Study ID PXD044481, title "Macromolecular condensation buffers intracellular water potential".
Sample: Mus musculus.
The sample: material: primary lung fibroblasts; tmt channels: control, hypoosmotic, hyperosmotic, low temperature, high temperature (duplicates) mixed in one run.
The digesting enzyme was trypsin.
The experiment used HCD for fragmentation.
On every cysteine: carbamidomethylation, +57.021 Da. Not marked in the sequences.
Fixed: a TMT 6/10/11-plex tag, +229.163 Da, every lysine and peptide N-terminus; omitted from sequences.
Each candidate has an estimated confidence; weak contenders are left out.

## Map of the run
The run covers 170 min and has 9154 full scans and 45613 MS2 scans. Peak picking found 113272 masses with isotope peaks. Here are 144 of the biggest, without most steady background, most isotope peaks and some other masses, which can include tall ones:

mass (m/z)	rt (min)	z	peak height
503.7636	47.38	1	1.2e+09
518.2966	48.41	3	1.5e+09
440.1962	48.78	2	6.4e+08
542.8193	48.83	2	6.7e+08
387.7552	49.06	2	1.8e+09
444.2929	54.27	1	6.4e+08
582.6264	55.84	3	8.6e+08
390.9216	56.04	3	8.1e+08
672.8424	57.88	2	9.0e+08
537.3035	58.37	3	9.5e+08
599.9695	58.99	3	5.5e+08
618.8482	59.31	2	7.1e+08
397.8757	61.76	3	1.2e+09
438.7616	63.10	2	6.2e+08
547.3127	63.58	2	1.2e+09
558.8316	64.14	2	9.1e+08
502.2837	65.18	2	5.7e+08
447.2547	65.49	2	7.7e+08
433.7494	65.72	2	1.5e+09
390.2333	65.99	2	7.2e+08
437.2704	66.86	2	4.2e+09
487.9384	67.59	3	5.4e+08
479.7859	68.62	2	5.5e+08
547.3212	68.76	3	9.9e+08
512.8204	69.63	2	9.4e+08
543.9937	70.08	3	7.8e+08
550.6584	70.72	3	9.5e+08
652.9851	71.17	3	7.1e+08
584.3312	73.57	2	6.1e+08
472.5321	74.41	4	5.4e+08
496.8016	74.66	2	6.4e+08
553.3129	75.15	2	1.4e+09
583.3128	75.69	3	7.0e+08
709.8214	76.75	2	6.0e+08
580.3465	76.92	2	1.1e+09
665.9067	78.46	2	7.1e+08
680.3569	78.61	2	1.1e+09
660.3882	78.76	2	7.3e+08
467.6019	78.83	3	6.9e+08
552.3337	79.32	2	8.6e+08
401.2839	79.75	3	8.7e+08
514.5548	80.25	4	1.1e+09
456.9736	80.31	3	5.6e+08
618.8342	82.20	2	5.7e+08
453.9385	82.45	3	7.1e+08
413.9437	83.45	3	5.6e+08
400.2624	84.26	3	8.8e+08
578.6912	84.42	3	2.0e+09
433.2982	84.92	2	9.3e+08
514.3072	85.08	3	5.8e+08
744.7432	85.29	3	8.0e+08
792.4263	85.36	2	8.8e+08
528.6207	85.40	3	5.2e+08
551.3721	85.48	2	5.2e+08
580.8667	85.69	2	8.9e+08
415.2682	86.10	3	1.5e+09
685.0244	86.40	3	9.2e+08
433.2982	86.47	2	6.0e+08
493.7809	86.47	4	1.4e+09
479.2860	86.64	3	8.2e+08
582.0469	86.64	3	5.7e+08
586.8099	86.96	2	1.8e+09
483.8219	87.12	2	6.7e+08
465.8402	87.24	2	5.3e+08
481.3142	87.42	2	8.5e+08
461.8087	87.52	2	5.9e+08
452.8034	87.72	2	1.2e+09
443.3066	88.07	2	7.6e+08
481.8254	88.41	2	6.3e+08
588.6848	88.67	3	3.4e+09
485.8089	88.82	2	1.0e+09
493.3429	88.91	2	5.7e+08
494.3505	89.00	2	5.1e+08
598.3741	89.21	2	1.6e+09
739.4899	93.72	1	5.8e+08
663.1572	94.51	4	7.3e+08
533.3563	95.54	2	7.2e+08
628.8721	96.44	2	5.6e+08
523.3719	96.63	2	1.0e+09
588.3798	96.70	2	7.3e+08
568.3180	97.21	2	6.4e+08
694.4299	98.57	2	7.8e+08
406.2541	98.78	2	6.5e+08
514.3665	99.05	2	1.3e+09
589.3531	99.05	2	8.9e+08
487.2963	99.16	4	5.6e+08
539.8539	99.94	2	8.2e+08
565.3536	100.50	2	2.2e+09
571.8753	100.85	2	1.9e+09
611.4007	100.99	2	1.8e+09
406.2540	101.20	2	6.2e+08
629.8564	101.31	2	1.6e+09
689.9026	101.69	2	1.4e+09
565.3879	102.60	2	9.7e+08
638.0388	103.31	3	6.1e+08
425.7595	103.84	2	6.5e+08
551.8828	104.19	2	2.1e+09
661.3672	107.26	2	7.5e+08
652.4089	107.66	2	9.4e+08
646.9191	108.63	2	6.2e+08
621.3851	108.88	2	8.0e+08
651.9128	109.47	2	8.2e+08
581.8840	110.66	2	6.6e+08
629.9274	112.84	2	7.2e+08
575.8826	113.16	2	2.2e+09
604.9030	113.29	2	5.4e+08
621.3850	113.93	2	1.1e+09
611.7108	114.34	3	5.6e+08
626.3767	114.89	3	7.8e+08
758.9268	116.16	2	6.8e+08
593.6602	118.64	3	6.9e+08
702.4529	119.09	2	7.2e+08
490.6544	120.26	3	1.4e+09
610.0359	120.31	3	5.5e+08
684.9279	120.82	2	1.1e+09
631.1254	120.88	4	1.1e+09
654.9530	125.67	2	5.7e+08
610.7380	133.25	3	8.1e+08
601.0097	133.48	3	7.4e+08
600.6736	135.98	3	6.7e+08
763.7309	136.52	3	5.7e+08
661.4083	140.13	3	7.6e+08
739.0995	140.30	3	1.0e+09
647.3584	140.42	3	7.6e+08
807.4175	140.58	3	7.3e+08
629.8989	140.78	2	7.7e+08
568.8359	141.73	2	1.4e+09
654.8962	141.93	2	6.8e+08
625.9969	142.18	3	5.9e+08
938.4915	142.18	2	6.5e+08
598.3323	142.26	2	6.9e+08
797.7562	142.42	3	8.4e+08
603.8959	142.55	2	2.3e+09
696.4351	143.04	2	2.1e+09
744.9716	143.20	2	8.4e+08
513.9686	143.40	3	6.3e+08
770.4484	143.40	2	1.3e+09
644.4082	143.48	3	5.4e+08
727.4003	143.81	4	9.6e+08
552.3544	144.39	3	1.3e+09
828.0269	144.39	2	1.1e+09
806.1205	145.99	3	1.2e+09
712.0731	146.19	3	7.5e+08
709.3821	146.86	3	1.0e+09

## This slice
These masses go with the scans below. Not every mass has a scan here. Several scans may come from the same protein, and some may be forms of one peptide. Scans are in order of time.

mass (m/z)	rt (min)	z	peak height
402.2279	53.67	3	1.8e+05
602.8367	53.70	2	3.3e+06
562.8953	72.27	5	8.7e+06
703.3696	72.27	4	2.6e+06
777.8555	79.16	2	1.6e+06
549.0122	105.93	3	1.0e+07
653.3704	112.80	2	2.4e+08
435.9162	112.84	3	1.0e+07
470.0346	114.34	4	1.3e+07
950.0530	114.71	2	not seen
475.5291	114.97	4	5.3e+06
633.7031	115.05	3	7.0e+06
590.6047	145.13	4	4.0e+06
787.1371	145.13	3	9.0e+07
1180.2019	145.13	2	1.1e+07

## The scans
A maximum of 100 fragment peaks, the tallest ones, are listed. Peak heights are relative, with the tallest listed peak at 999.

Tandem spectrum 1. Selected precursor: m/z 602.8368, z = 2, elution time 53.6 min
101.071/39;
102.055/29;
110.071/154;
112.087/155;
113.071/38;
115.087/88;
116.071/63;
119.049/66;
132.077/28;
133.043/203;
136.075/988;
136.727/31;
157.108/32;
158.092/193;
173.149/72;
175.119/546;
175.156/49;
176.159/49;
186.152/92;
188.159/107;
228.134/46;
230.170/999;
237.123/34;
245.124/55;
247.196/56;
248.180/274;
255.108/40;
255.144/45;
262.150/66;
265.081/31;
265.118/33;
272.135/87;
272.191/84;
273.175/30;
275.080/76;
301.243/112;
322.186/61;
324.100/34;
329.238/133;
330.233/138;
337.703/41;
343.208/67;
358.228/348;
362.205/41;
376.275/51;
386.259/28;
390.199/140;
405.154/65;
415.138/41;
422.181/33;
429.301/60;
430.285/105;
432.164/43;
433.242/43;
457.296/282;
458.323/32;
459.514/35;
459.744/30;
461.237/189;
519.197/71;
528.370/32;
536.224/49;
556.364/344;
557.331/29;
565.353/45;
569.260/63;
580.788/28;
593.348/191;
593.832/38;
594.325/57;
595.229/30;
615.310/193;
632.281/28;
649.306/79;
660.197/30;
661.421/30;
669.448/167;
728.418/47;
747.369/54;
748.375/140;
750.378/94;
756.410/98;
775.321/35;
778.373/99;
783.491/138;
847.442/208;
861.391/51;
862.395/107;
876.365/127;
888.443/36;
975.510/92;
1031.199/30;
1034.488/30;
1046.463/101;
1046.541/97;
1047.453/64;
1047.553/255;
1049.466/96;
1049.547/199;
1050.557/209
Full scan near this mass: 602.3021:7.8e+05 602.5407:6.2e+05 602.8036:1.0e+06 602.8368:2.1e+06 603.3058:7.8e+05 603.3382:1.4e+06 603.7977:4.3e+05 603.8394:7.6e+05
Fragment ions: [(175.119, "y1 +R"), (262.150, "y2 +S"), (422.181, "y3 +C"), (536.224, "y4 +N"), (649.306, "y5 +L"), (748.375, "y6 +V"), (847.442, "y7 +V"), (358.228, "b1 +Q"), (457.296, "b2 +V"), (556.364, "b3 +V"), (669.448, "b4 +L"), (783.491, "b5 +N"), (157.108, "y1-H2O"), (158.092, "y1-NH3"), (245.124, "y2-NH3"), (405.154, "y3-NH3"), (519.197, "y4-NH3"), (632.281, "y5-NH3"), (330.233, "a1"), (429.301, "a2"), (528.370, "a3"), (593.832, "p-H2O^2"), (594.325, "p-NH3^2"), (101.071, "imm. Q"), (112.087, "imm. R-NH3"), (133.043, "imm. C(cam)"), (230.170, "tag ion")]
Putative peptide: QVVLNCSR
Match confidence: firm, 99%
Protein: Protein HID1 (Hid1, Q8R1F6)

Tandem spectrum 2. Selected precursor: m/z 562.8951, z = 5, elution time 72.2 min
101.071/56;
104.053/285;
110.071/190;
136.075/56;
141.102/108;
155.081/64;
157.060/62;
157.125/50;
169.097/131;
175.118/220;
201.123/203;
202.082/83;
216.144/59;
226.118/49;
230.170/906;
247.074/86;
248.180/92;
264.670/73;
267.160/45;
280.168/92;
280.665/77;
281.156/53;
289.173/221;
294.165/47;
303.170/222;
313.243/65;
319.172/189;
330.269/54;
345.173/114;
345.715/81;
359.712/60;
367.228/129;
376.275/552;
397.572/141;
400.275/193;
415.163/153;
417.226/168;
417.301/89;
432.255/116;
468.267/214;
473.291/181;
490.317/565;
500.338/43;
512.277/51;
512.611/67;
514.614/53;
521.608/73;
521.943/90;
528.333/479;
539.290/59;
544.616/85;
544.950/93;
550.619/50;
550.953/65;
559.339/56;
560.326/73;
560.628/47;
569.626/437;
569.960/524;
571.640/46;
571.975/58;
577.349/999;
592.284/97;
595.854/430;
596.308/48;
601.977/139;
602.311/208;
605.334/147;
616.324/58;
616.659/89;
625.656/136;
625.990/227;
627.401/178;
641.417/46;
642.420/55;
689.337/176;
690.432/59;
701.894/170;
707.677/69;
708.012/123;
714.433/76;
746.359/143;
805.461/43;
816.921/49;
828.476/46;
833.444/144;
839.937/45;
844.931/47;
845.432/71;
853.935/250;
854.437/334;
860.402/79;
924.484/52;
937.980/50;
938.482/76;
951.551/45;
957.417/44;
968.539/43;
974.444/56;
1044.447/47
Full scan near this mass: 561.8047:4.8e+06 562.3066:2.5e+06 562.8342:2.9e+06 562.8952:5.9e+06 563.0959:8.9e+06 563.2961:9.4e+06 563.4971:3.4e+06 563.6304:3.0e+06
Fragment ions: [(376.275, "y1 +K"), (490.317, "y2 +N"), (577.349, "y3 +S"), (690.432, "y4 +I"), (805.461, "y5 +D"), (367.228, "b1 +H"), (605.334, "b3 +TH"), (303.170, "b3^2"), (359.712, "b4^2 +I"), (833.444, "b5 +D"), (417.226, "b5^2"), (595.854, "b6^2 +K"), (397.572, "b6^3"), (701.894, "b8^2 +PD"), (468.267, "b8^3"), (521.608, "b9^3 +C"), (550.619, "b10^3 +S"), (853.935, "b11^2 +G"), (569.626, "b11^3"), (601.977, "b12^3 +P"), (937.980, "b13^2 +A"), (625.656, "b13^3"), (707.677, "b15^3 +MD"), (473.291, "y2-NH3"), (559.339, "y3-H2O"), (560.326, "y3-NH3"), (280.665, "y3-NH3^2"), (294.165, "b3-H2O^2"), (844.931, "b11-H2O^2"), (141.102, "int(PA-CO)"), (155.081, "int(GP)"), (169.097, "int(PA)"), (201.123, "int(IS)"), (202.082, "int(SN)"), (226.118, "int(GPA)"), (247.074, "int(MD)"), (415.163, "int(PAMD)"), (104.053, "imm. M"), (110.071, "imm. H"), (230.170, "tag ion"), (521.943, "b9^3+i"), (550.953, "b10^3+i"), (569.960, "b11^3+i"), (602.311, "b12^3+i"), (625.990, "b13^3+i"), (708.012, "b15^3+i"), (845.432, "b11-H2O^2+i"), (854.437, "b11^2+i"), (938.482, "b13^2+i")]
Putative peptide: HTHIDKPDCSGPAMDISNK
Match confidence: firm, 99%
Protein: Transmembrane 9 superfamily member 2 (Tm9sf2, P58021)

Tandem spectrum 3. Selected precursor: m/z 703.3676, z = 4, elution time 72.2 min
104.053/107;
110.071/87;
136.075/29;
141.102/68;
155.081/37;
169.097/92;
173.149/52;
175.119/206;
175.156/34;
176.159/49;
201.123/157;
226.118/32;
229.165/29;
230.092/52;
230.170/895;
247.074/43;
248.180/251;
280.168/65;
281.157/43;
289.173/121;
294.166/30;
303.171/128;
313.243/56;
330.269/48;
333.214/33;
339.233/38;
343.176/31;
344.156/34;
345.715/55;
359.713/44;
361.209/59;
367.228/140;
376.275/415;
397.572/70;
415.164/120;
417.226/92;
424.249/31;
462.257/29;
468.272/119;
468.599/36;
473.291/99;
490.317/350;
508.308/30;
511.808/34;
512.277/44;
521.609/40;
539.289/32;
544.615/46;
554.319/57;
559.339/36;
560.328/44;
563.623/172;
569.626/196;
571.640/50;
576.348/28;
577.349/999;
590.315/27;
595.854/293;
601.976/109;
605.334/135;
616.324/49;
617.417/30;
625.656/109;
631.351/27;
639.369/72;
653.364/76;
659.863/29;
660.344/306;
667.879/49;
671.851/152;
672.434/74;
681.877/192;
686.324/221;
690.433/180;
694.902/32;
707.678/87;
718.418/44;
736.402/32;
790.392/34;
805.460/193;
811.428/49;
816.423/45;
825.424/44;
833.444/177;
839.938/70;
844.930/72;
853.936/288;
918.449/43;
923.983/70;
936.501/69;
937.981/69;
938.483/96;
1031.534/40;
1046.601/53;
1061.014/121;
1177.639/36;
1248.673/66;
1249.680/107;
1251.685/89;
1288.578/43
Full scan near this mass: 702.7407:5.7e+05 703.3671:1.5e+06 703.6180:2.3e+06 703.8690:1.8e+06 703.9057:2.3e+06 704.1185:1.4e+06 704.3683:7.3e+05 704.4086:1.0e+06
Same neutral mass as scan 2, in a different charge state and at about the same time. The peaks in common include that scan's b13^2, b13^3, b15^3, y1, y2, y3, y4 and y5.
Fragment ions: [(376.275, "y1 +K"), (490.317, "y2 +N"), (577.349, "y3 +S"), (690.433, "y4 +I"), (805.460, "y5 +D"), (936.501, "y6 +M"), (367.228, "b1 +H"), (468.272, "b2 +T"), (605.334, "b3 +H"), (303.171, "b3^2"), (718.418, "b4 +I"), (359.713, "b4^2"), (833.444, "b5 +D"), (417.226, "b5^2"), (595.854, "b6^2 +K"), (397.572, "b6^3"), (521.609, "b9^3 +PDC"), (825.424, "b10^2 +S"), (853.936, "b11^2 +G"), (569.626, "b11^3"), (601.976, "b12^3 +P"), (937.981, "b13^2 +A"), (625.656, "b13^3"), (1061.014, "b15^2 +MD"), (707.678, "b15^3"), (473.291, "y2-NH3"), (559.339, "y3-H2O"), (560.328, "y3-NH3"), (294.166, "b3-H2O^2"), (816.423, "b10-H2O^2"), (844.930, "b11-H2O^2"), (339.233, "a1"), (141.102, "int(PA-CO)"), (155.081, "int(GP)"), (169.097, "int(PA)"), (201.123, "int(IS)"), (226.118, "int(GPA)"), (247.074, "int(MD)"), (415.164, "int(PAMD)"), (104.053, "imm. M"), (110.071, "imm. H"), (230.170, "tag ion"), (938.483, "b13^2+i")]
Putative peptide: HTHIDKPDCSGPAMDISNK
Match confidence: firm, 99%
Protein: Transmembrane 9 superfamily member 2 (Tm9sf2, P58021)

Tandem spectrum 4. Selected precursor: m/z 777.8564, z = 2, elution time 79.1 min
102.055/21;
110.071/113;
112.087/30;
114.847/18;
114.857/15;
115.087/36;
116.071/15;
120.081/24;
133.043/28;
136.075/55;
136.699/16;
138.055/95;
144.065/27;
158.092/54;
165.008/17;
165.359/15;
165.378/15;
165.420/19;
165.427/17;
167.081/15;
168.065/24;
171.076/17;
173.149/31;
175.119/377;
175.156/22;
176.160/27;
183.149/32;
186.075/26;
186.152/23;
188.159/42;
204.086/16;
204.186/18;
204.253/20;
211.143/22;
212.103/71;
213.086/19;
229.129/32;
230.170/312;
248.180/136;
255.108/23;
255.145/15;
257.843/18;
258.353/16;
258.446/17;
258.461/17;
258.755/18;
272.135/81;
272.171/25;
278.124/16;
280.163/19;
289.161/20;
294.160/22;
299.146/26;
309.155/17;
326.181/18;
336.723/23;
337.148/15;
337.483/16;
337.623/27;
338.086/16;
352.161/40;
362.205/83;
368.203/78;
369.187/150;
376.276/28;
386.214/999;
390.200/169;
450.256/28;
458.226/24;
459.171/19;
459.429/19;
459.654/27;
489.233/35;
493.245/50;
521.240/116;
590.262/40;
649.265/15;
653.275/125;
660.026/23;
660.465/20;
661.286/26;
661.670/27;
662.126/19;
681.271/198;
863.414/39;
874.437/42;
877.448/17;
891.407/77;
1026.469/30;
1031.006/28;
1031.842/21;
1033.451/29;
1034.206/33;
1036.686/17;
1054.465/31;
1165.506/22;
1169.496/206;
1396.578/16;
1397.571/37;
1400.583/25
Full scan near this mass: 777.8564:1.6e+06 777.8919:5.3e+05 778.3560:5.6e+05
Fragment ions: [(175.119, "y1 +R"), (289.161, "y2 +N"), (386.214, "y3 +P"), (874.437, "y7"), (1165.506, "y9 +MC"), (390.200, "b1 +C"), (521.240, "b2 +M"), (681.271, "b3 +C"), (891.407, "b5 +PL"), (1054.465, "b6 +Y"), (1169.496, "b7 +D"), (158.092, "y1-NH3"), (272.135, "y2-NH3"), (368.203, "y3-H2O"), (369.187, "y3-NH3"), (362.205, "a1"), (493.245, "a2"), (653.275, "a3"), (863.414, "a5"), (1026.469, "a6"), (183.149, "int(PL-CO)"), (211.143, "int(PL)"), (212.103, "int(PN)"), (213.086, "int(DP)"), (489.233, "int(PLYD)"), (112.087, "imm. R-NH3"), (133.043, "imm. C(cam)"), (136.075, "imm. Y"), (230.170, "tag ion")]
Putative peptide: CMCPLYDPNR
Match confidence: firm, 99%
Protein: Gigaxonin (Gan, Q8CA72)

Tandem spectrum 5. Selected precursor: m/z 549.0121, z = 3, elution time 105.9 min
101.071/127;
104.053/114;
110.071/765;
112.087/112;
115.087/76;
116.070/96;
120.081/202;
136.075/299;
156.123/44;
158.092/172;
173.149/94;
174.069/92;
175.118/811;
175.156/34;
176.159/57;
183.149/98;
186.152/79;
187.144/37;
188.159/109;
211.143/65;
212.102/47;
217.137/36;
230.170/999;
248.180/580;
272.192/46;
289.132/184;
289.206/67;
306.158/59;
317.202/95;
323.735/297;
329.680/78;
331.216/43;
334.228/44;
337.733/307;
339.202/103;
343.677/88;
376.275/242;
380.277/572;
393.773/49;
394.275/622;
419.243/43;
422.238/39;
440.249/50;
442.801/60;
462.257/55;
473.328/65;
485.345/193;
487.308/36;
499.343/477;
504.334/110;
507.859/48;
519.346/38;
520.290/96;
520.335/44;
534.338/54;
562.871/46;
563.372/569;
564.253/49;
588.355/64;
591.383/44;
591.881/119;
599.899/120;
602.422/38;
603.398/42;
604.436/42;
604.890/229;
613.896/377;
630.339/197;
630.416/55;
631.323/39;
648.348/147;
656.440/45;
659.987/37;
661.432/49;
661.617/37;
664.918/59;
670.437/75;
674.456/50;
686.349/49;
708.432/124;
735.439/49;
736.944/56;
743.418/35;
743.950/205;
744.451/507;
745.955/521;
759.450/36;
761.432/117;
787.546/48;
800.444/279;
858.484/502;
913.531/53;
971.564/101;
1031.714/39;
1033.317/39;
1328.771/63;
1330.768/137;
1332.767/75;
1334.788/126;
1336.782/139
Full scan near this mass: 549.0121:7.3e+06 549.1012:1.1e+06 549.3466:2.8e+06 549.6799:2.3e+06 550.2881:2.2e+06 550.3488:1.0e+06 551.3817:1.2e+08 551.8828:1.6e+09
Fragment ions: [(175.118, "y1 +R"), (306.158, "y2 +M"), (419.243, "y3 +I"), (520.290, "y4 +T"), (648.348, "y5 +Q"), (761.432, "y6 +L"), (858.484, "y7 +P"), (971.564, "y8 +L"), (664.918, "y9^2 +K"), (317.202, "b1 +S"), (674.456, "b2 +K"), (337.733, "b2^2"), (787.546, "b3 +L"), (394.275, "b3^2"), (442.801, "b4^2 +P"), (499.343, "b5^2 +L"), (563.372, "b6^2 +Q"), (613.896, "b7^2 +T"), (670.437, "b8^2 +I"), (158.092, "y1-NH3"), (289.132, "y2-NH3"), (630.339, "y5-H2O"), (631.323, "y5-NH3"), (743.418, "y6-H2O"), (604.890, "b7-H2O^2"), (661.432, "b8-H2O^2"), (289.206, "a1"), (339.202, "int(PLQ)"), (440.249, "int(PLQT)"), (101.071, "imm. Q"), (104.053, "imm. M"), (112.087, "imm. R-NH3"), (230.170, "tag ion")]
Putative peptide: SKLPLQTIMR
Match confidence: firm, 99%
Protein: Protein HID1 (Hid1, Q8R1F6)

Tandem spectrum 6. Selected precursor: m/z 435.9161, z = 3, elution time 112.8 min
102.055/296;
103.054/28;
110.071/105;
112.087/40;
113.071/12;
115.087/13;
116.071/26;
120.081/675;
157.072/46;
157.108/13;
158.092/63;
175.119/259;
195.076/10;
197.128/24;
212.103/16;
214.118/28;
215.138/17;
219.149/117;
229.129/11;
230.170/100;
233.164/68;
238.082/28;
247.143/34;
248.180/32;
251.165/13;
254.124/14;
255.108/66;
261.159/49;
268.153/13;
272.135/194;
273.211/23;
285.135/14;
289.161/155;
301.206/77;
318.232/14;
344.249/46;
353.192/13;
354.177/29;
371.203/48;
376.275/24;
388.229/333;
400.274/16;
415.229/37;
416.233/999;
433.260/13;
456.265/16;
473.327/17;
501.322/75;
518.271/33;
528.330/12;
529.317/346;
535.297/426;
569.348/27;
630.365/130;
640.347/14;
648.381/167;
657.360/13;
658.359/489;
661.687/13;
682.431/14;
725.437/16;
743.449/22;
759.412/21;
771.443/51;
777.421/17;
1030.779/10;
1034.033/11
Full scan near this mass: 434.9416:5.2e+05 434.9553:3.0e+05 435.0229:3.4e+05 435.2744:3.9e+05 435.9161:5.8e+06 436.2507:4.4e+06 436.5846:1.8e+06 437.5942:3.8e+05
Fragment ions: [(175.119, "y1 +R"), (289.161, "y2 +N"), (388.229, "y3 +V"), (535.297, "y4 +F"), (268.153, "y4^2"), (648.381, "y5 +L"), (777.421, "y6 +E"), (301.206, "b1 +A"), (416.233, "b2 +D"), (529.317, "b3 +I"), (658.359, "b4 +E"), (771.443, "b5 +L"), (157.108, "y1-H2O"), (158.092, "y1-NH3"), (272.135, "y2-NH3"), (371.203, "y3-NH3"), (518.271, "y4-NH3"), (759.412, "y6-H2O"), (640.347, "b4-H2O"), (273.211, "a1"), (501.322, "a3"), (630.365, "a4"), (743.449, "a5"), (214.118, "int(VN)"), (219.149, "int(FV-CO)"), (233.164, "int(LF-CO)"), (247.143, "int(FV)"), (261.159, "int(LF)"), (102.055, "imm. E"), (112.087, "imm. R-NH3"), (120.081, "imm. F"), (230.170, "tag ion")]
Putative peptide: ADIELFVNR
Match confidence: firm, 99%
Protein: Transmembrane 9 superfamily member 2 (Tm9sf2, P58021)

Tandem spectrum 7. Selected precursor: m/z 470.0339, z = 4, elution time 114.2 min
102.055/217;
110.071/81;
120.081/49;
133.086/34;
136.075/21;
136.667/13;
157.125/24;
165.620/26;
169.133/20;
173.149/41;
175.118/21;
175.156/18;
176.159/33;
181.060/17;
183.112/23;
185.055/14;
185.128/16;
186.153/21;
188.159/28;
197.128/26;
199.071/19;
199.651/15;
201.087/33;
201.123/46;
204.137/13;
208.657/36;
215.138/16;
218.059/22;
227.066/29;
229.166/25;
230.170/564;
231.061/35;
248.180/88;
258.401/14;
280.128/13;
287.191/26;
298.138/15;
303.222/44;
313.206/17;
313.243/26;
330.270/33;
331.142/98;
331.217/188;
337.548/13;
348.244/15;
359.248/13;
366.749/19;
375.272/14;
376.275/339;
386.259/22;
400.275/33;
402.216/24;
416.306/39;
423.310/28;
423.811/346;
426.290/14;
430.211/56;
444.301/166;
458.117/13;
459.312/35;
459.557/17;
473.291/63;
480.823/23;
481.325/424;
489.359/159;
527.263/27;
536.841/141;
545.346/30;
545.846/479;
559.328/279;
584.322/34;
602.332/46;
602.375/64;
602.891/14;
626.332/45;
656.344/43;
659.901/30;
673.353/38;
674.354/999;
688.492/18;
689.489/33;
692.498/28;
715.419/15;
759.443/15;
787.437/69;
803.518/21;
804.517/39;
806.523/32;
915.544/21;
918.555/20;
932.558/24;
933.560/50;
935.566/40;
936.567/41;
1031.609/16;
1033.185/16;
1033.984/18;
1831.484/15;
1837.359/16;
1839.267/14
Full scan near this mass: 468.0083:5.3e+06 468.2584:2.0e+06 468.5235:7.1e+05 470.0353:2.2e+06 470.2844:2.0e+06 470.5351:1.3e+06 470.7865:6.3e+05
Fragment ions: [(376.275, "y1 +K"), (489.359, "y2 +L"), (423.811, "y3^2 +K"), (481.325, "y4^2 +D"), (545.846, "y5^2 +E"), (659.901, "y7^2 +DL"), (331.217, "b1 +T"), (444.301, "b2 +I"), (559.328, "b3 +D"), (674.354, "b4 +D"), (787.437, "b5 +L"), (359.248, "y1-NH3"), (536.841, "y5-H2O^2"), (426.290, "b2-H2O"), (656.344, "b4-H2O"), (303.222, "a1"), (416.306, "a2"), (759.443, "a5"), (231.061, "int(DD)"), (473.291, "int(DK)"), (584.322, "int(EDK-H2O)"), (602.332, "int(EDK)"), (715.419, "int(LEDK)"), (102.055, "imm. E"), (230.170, "tag ion")]
Putative peptide: TIDDLEDKLK
Match confidence: firm, 99%
Protein: Tropomyosin 3, related sequence 7 (Tpm3-rs7, D3Z2H9)

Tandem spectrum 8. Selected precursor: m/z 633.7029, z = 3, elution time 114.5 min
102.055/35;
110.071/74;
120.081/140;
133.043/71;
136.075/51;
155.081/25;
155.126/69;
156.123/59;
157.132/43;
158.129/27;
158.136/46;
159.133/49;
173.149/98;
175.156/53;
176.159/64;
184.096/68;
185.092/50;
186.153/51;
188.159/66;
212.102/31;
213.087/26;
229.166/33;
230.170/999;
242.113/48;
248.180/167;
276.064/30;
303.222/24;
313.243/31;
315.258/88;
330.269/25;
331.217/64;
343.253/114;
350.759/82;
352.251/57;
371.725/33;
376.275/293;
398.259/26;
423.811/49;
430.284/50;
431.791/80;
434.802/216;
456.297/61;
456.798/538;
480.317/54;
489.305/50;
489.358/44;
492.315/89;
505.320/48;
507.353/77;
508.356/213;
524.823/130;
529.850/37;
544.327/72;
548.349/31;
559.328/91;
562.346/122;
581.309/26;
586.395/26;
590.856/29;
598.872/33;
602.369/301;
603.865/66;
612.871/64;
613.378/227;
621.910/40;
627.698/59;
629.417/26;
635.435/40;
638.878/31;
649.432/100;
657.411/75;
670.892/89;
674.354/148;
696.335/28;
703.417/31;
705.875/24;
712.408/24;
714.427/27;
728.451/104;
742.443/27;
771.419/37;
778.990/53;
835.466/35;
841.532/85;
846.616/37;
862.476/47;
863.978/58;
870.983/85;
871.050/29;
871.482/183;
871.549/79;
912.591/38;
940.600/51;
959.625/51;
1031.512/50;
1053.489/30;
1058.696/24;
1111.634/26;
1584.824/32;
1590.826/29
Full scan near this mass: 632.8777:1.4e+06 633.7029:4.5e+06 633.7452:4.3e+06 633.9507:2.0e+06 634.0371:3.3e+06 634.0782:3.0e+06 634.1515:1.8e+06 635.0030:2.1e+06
Compared with scan 7, the neutral mass is about 21.98 Da heavier. The peaks in common include that scan's b1, b3, b4, y1, y2 and y3^2. Moved by the same mass, divided by the ion's charge: that scan's y4^2 to 492.315, y7^2 to 670.892.
Fragment ions: [(376.275, "y1 +K"), (489.358, "y2 +L"), (846.616, "y3 +K"), (423.811, "y3^2"), (492.315, "y4^2 +D(+21.98)"), (613.378, "y6^2 +LE"), (670.892, "y7^2 +D"), (331.217, "b1 +T"), (559.328, "b3 +ID"), (674.354, "b4 +D"), (1053.489, "b7 +LED(+21.98)"), (705.875, "b8^2 +K"), (303.222, "a1"), (627.698, "p-H2O^3"), (102.055, "imm. E"), (230.170, "tag ion")]
Putative peptide: TIDDLEDKLK, carrying a sodium ion in place of a proton (+21.982 Da) at an undetermined site
Match confidence: good, 90%
Protein: Tropomyosin 3, related sequence 7 (Tpm3-rs7, D3Z2H9)

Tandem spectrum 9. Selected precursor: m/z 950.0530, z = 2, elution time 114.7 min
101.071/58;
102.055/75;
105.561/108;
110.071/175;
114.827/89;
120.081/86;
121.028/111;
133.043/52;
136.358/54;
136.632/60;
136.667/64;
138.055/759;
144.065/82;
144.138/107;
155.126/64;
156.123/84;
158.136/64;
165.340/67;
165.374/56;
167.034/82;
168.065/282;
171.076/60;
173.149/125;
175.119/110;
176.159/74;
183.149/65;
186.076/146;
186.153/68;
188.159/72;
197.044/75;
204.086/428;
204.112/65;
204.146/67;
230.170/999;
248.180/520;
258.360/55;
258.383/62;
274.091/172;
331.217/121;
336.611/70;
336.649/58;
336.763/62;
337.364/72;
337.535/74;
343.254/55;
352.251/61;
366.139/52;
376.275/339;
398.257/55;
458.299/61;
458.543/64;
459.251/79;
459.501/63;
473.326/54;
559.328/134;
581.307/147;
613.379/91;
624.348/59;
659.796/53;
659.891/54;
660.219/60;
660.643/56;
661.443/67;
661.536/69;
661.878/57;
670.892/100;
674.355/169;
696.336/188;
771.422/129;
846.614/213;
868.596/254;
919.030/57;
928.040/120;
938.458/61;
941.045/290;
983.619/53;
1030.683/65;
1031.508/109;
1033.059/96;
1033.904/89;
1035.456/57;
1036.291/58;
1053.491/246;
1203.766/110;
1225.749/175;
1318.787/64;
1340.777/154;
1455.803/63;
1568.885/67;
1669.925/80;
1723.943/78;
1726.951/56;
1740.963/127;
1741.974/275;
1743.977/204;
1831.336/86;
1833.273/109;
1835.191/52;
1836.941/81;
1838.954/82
Same neutral mass as scan 8, in a different charge state and at about the same time. A modification may sit on another residue here, which would move the fragments between the two sites. Recurring here: scan 8's b1, b3, b4, b7, y1, y3, y6^2 and y7^2.
Fragment ions: [(376.275, "y1 +K"), (846.614, "y3 +KL"), (1225.749, "y6 +LE(+21.98)D"), (613.379, "y6^2"), (1340.777, "y7 +D"), (670.892, "y7^2"), (1455.803, "y8 +D"), (1568.885, "y9 +I"), (331.217, "b1 +T"), (559.328, "b3 +ID"), (674.355, "b4 +D"), (938.458, "b6 +LE(+21.98)"), (1053.491, "b7 +D"), (941.045, "p-H2O^2"), (230.170, "tag ion")]
Putative peptide: TIDDLEDKLK, carrying a sodium ion in place of a proton (+21.982 Da) at an undetermined site
Match confidence: good, 90%
Protein: Tropomyosin 3, related sequence 7 (Tpm3-rs7, D3Z2H9)

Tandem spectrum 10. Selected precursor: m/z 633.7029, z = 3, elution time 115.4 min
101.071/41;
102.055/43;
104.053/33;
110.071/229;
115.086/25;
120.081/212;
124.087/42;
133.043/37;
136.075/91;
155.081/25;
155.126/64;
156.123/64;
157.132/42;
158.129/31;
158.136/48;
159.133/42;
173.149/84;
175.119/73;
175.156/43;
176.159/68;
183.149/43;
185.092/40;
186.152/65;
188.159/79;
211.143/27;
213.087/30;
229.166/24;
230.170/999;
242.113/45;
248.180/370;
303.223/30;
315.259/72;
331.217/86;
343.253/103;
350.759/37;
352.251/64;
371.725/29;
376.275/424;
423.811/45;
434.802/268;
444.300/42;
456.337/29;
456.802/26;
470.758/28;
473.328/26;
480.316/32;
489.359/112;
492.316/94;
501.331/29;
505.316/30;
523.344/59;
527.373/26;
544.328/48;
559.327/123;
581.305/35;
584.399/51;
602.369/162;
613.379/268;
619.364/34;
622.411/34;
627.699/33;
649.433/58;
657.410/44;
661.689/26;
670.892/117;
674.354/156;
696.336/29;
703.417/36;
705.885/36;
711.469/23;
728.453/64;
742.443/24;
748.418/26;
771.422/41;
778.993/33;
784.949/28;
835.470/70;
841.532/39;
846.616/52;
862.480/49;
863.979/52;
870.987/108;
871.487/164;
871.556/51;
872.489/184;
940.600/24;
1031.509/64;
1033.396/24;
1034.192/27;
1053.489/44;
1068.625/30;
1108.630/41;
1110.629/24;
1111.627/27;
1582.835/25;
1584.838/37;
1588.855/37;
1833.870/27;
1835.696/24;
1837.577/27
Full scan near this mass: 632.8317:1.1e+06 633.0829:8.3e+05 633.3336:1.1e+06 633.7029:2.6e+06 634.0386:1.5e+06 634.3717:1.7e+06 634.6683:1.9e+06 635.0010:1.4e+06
Same precursor as scan 8. The peaks in common include scan 8's b7, y1, y2, y3, y3^2, y4^2, y6^2 and y7^2.
Fragment ions: [(376.275, "y1 +K"), (489.359, "y2 +L"), (846.616, "y3 +K"), (423.811, "y3^2"), (492.316, "y4^2 +D(+21.98)"), (613.379, "y6^2 +LE"), (670.892, "y7^2 +D"), (784.949, "y9^2 +ID"), (331.217, "b1 +T"), (444.300, "b2 +I"), (559.327, "b3 +D"), (674.354, "b4 +D"), (1053.489, "b7 +LED(+21.98)"), (303.223, "a1"), (627.699, "p-H2O^3"), (102.055, "imm. E"), (230.170, "tag ion")]
Putative peptide: TIDDLEDKLK with a sodium ion in place of a proton (+21.982 Da); the site is not settled
Match confidence: good, 90%
Protein: Tropomyosin 3, related sequence 7 (Tpm3-rs7, D3Z2H9)

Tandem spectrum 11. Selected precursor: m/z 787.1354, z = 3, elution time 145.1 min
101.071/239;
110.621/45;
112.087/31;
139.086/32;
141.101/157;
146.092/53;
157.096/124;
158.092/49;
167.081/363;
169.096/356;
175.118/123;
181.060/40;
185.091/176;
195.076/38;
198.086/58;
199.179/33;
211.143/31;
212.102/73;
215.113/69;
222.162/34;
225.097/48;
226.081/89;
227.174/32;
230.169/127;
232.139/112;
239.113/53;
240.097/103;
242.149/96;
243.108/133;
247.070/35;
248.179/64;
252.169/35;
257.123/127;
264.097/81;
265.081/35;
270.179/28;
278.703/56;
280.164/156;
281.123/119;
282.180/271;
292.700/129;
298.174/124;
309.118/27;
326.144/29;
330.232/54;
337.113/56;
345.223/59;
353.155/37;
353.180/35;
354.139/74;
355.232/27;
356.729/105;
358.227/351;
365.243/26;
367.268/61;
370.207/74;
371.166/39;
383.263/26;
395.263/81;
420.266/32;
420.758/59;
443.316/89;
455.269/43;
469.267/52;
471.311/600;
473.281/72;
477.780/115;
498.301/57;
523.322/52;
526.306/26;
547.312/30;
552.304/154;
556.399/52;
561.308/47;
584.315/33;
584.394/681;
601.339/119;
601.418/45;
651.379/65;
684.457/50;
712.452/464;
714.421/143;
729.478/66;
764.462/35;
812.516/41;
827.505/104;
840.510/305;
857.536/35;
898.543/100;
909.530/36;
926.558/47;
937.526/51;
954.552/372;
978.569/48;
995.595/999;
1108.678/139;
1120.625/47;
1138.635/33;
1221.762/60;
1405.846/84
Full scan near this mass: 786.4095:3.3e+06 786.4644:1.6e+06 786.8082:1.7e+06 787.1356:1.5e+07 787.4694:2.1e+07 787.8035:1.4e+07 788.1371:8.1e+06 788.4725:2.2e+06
Fragment ions: [(175.118, "y1 +R"), (232.139, "y2 +G"), (345.223, "y3 +I"), (473.281, "y4 +Q"), (601.339, "y5 +Q"), (714.421, "y6 +L"), (827.505, "y7 +L"), (898.543, "y8 +A"), (995.595, "y9 +P"), (498.301, "y9^2"), (1108.678, "y10 +L"), (1221.762, "y11 +L"), (1405.846, "y13 +PS"), (358.227, "b1 +Q"), (471.311, "b2 +I"), (584.394, "b3 +I"), (712.452, "b4 +Q"), (840.510, "b5 +Q"), (954.552, "b6 +N"), (1138.635, "b8 +PS"), (158.092, "y1-NH3"), (215.113, "y2-NH3"), (455.269, "y4-H2O"), (584.315, "y5-NH3"), (978.569, "y9-NH3"), (937.526, "b6-NH3"), (1120.625, "b8-H2O"), (330.232, "a1"), (443.316, "a2"), (556.399, "a3"), (684.457, "a4"), (812.516, "a5"), (926.558, "a6"), (141.101, "int(PA-CO)"), (157.096, "int(PS-CO)"), (167.081, "int(PS-H2O)"), (169.096, "int(PA)"), (185.091, "int(PS)"), (199.179, "int(II-CO)"), (211.143, "int(LP)"), (212.102, "int(NP)"), (227.174, "int(II)"), (242.149, "int(IQ)"), (243.108, "int(QN)"), (257.123, "int(QQ)"), (280.164, "int(PSL-H2O)"), (282.180, "int(LPA)"), (298.174, "int(PSL)"), (355.232, "int(IIQ)"), (370.207, "int(IQQ)"), (371.166, "int(QQN)"), (395.263, "int(LLPA)"), (523.322, "int(PALLQ)"), (651.379, "int(PALLQQ)"), (101.071, "imm. Q"), (112.087, "imm. R-NH3"), (230.169, "tag ion")]
Putative peptide: QIIQQNPSLLPALLQQIGR
Match confidence: firm, 99%
Protein: UV excision repair protein RAD23 homolog B (Rad23b, P54728)

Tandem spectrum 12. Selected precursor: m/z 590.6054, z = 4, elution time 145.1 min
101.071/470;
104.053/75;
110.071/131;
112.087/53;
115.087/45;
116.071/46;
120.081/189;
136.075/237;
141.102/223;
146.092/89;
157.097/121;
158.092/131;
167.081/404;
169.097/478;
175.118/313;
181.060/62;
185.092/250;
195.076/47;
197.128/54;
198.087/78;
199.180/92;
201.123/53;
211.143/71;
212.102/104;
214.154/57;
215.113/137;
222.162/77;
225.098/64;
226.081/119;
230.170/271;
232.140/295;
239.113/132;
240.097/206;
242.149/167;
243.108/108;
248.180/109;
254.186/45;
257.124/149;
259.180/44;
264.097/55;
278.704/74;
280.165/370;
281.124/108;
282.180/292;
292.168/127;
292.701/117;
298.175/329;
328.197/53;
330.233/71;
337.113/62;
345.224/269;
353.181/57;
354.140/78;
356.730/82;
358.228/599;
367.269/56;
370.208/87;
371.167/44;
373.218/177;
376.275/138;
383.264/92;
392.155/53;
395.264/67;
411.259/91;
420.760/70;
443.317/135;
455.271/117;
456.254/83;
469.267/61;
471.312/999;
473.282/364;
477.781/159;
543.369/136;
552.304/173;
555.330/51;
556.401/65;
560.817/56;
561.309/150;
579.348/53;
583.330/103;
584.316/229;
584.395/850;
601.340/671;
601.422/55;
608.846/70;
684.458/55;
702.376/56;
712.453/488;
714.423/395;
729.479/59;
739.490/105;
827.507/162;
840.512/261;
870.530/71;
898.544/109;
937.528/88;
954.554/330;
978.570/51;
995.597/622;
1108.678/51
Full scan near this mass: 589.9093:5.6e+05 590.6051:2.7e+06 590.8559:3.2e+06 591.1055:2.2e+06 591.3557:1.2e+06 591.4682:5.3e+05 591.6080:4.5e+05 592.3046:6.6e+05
Same neutral mass as scan 11, in a different charge state and at about the same time. The peaks in common include scan 11's y3, y4, y5, y6, y7, y8, y9 and y10.
Fragment ions: [(175.118, "y1 +R"), (232.140, "y2 +G"), (345.224, "y3 +I"), (473.282, "y4 +Q"), (601.340, "y5 +Q"), (714.423, "y6 +L"), (827.507, "y7 +L"), (898.544, "y8 +A"), (995.597, "y9 +P"), (1108.678, "y10 +L"), (358.228, "b1 +Q"), (471.312, "b2 +I"), (584.395, "b3 +I"), (712.453, "b4 +Q"), (840.512, "b5 +Q"), (954.554, "b6 +N"), (158.092, "y1-NH3"), (215.113, "y2-NH3"), (328.197, "y3-NH3"), (455.271, "y4-H2O"), (456.254, "y4-NH3"), (584.316, "y5-NH3"), (978.570, "y9-NH3"), (937.528, "b6-NH3"), (330.233, "a1"), (443.317, "a2"), (556.401, "a3"), (684.458, "a4"), (141.102, "int(PA-CO)"), (157.097, "int(PS-CO)"), (167.081, "int(PS-H2O)"), (169.097, "int(PA)"), (185.092, "int(PS)"), (201.123, "int(SL)"), (211.143, "int(LP)"), (212.102, "int(NP)"), (214.154, "int(IQ-CO)"), (242.149, "int(IQ)"), (243.108, "int(QN)"), (257.124, "int(QQ)"), (280.165, "int(PSL-H2O)"), (282.180, "int(LPA)"), (298.175, "int(PSL)"), (370.208, "int(IQQ)"), (371.167, "int(QQN)"), (395.264, "int(LLPA)"), (411.259, "int(PSLL)"), (579.348, "int(PSLLPA)"), (101.071, "imm. Q"), (112.087, "imm. R-NH3"), (230.170, "tag ion")]
Putative peptide: QIIQQNPSLLPALLQQIGR
Match confidence: firm, 99%
Protein: UV excision repair protein RAD23 homolog B (Rad23b, P54728)

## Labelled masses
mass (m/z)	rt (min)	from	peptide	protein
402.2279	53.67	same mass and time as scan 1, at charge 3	QVVLNCSR	Hid1
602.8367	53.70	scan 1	QVVLNCSR	Hid1
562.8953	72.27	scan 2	HTHIDKPDCSGPAMDISNK	Tm9sf2
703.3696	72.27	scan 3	HTHIDKPDCSGPAMDISNK	Tm9sf2
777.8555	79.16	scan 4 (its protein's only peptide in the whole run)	CMCPLYDPNR	Gan (rests on one peptide)
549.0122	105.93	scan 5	SKLPLQTIMR	Hid1
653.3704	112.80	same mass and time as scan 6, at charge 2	ADIELFVNR	Tm9sf2
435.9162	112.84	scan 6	ADIELFVNR	Tm9sf2
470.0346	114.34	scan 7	TIDDLEDKLK	Tpm3-rs7
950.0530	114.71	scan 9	TIDDLEDKLK with a sodium ion in place of a proton (+21.982 Da) (unlocalised)	Tpm3-rs7
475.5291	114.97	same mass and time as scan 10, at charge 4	TIDDLEDKLK and a sodium ion in place of a proton (+21.982 Da), position not fixed by the fragments	Tpm3-rs7
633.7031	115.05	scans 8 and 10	TIDDLEDKLK with a sodium ion in place of a proton (+21.982 Da) (unlocalised)	Tpm3-rs7
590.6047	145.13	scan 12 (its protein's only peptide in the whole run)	QIIQQNPSLLPALLQQIGR	Rad23b (rests on one peptide)
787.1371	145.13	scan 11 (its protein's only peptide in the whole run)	QIIQQNPSLLPALLQQIGR	Rad23b (rests on one peptide)
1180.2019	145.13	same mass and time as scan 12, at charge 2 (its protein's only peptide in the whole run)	QIIQQNPSLLPALLQQIGR	Rad23b (rests on one peptide)

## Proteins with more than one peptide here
- Scans 1 and 5: 2 peptides of Protein HID1 (Hid1, Q8R1F6). These scans cover residues 92-99 and 690-699 of its 788 residues.
- Scans 2, 3 and 6: 2 peptides of Transmembrane 9 superfamily member 2 (Tm9sf2, P58021). These scans cover residues 57-65 and 241-259 of its 662 residues.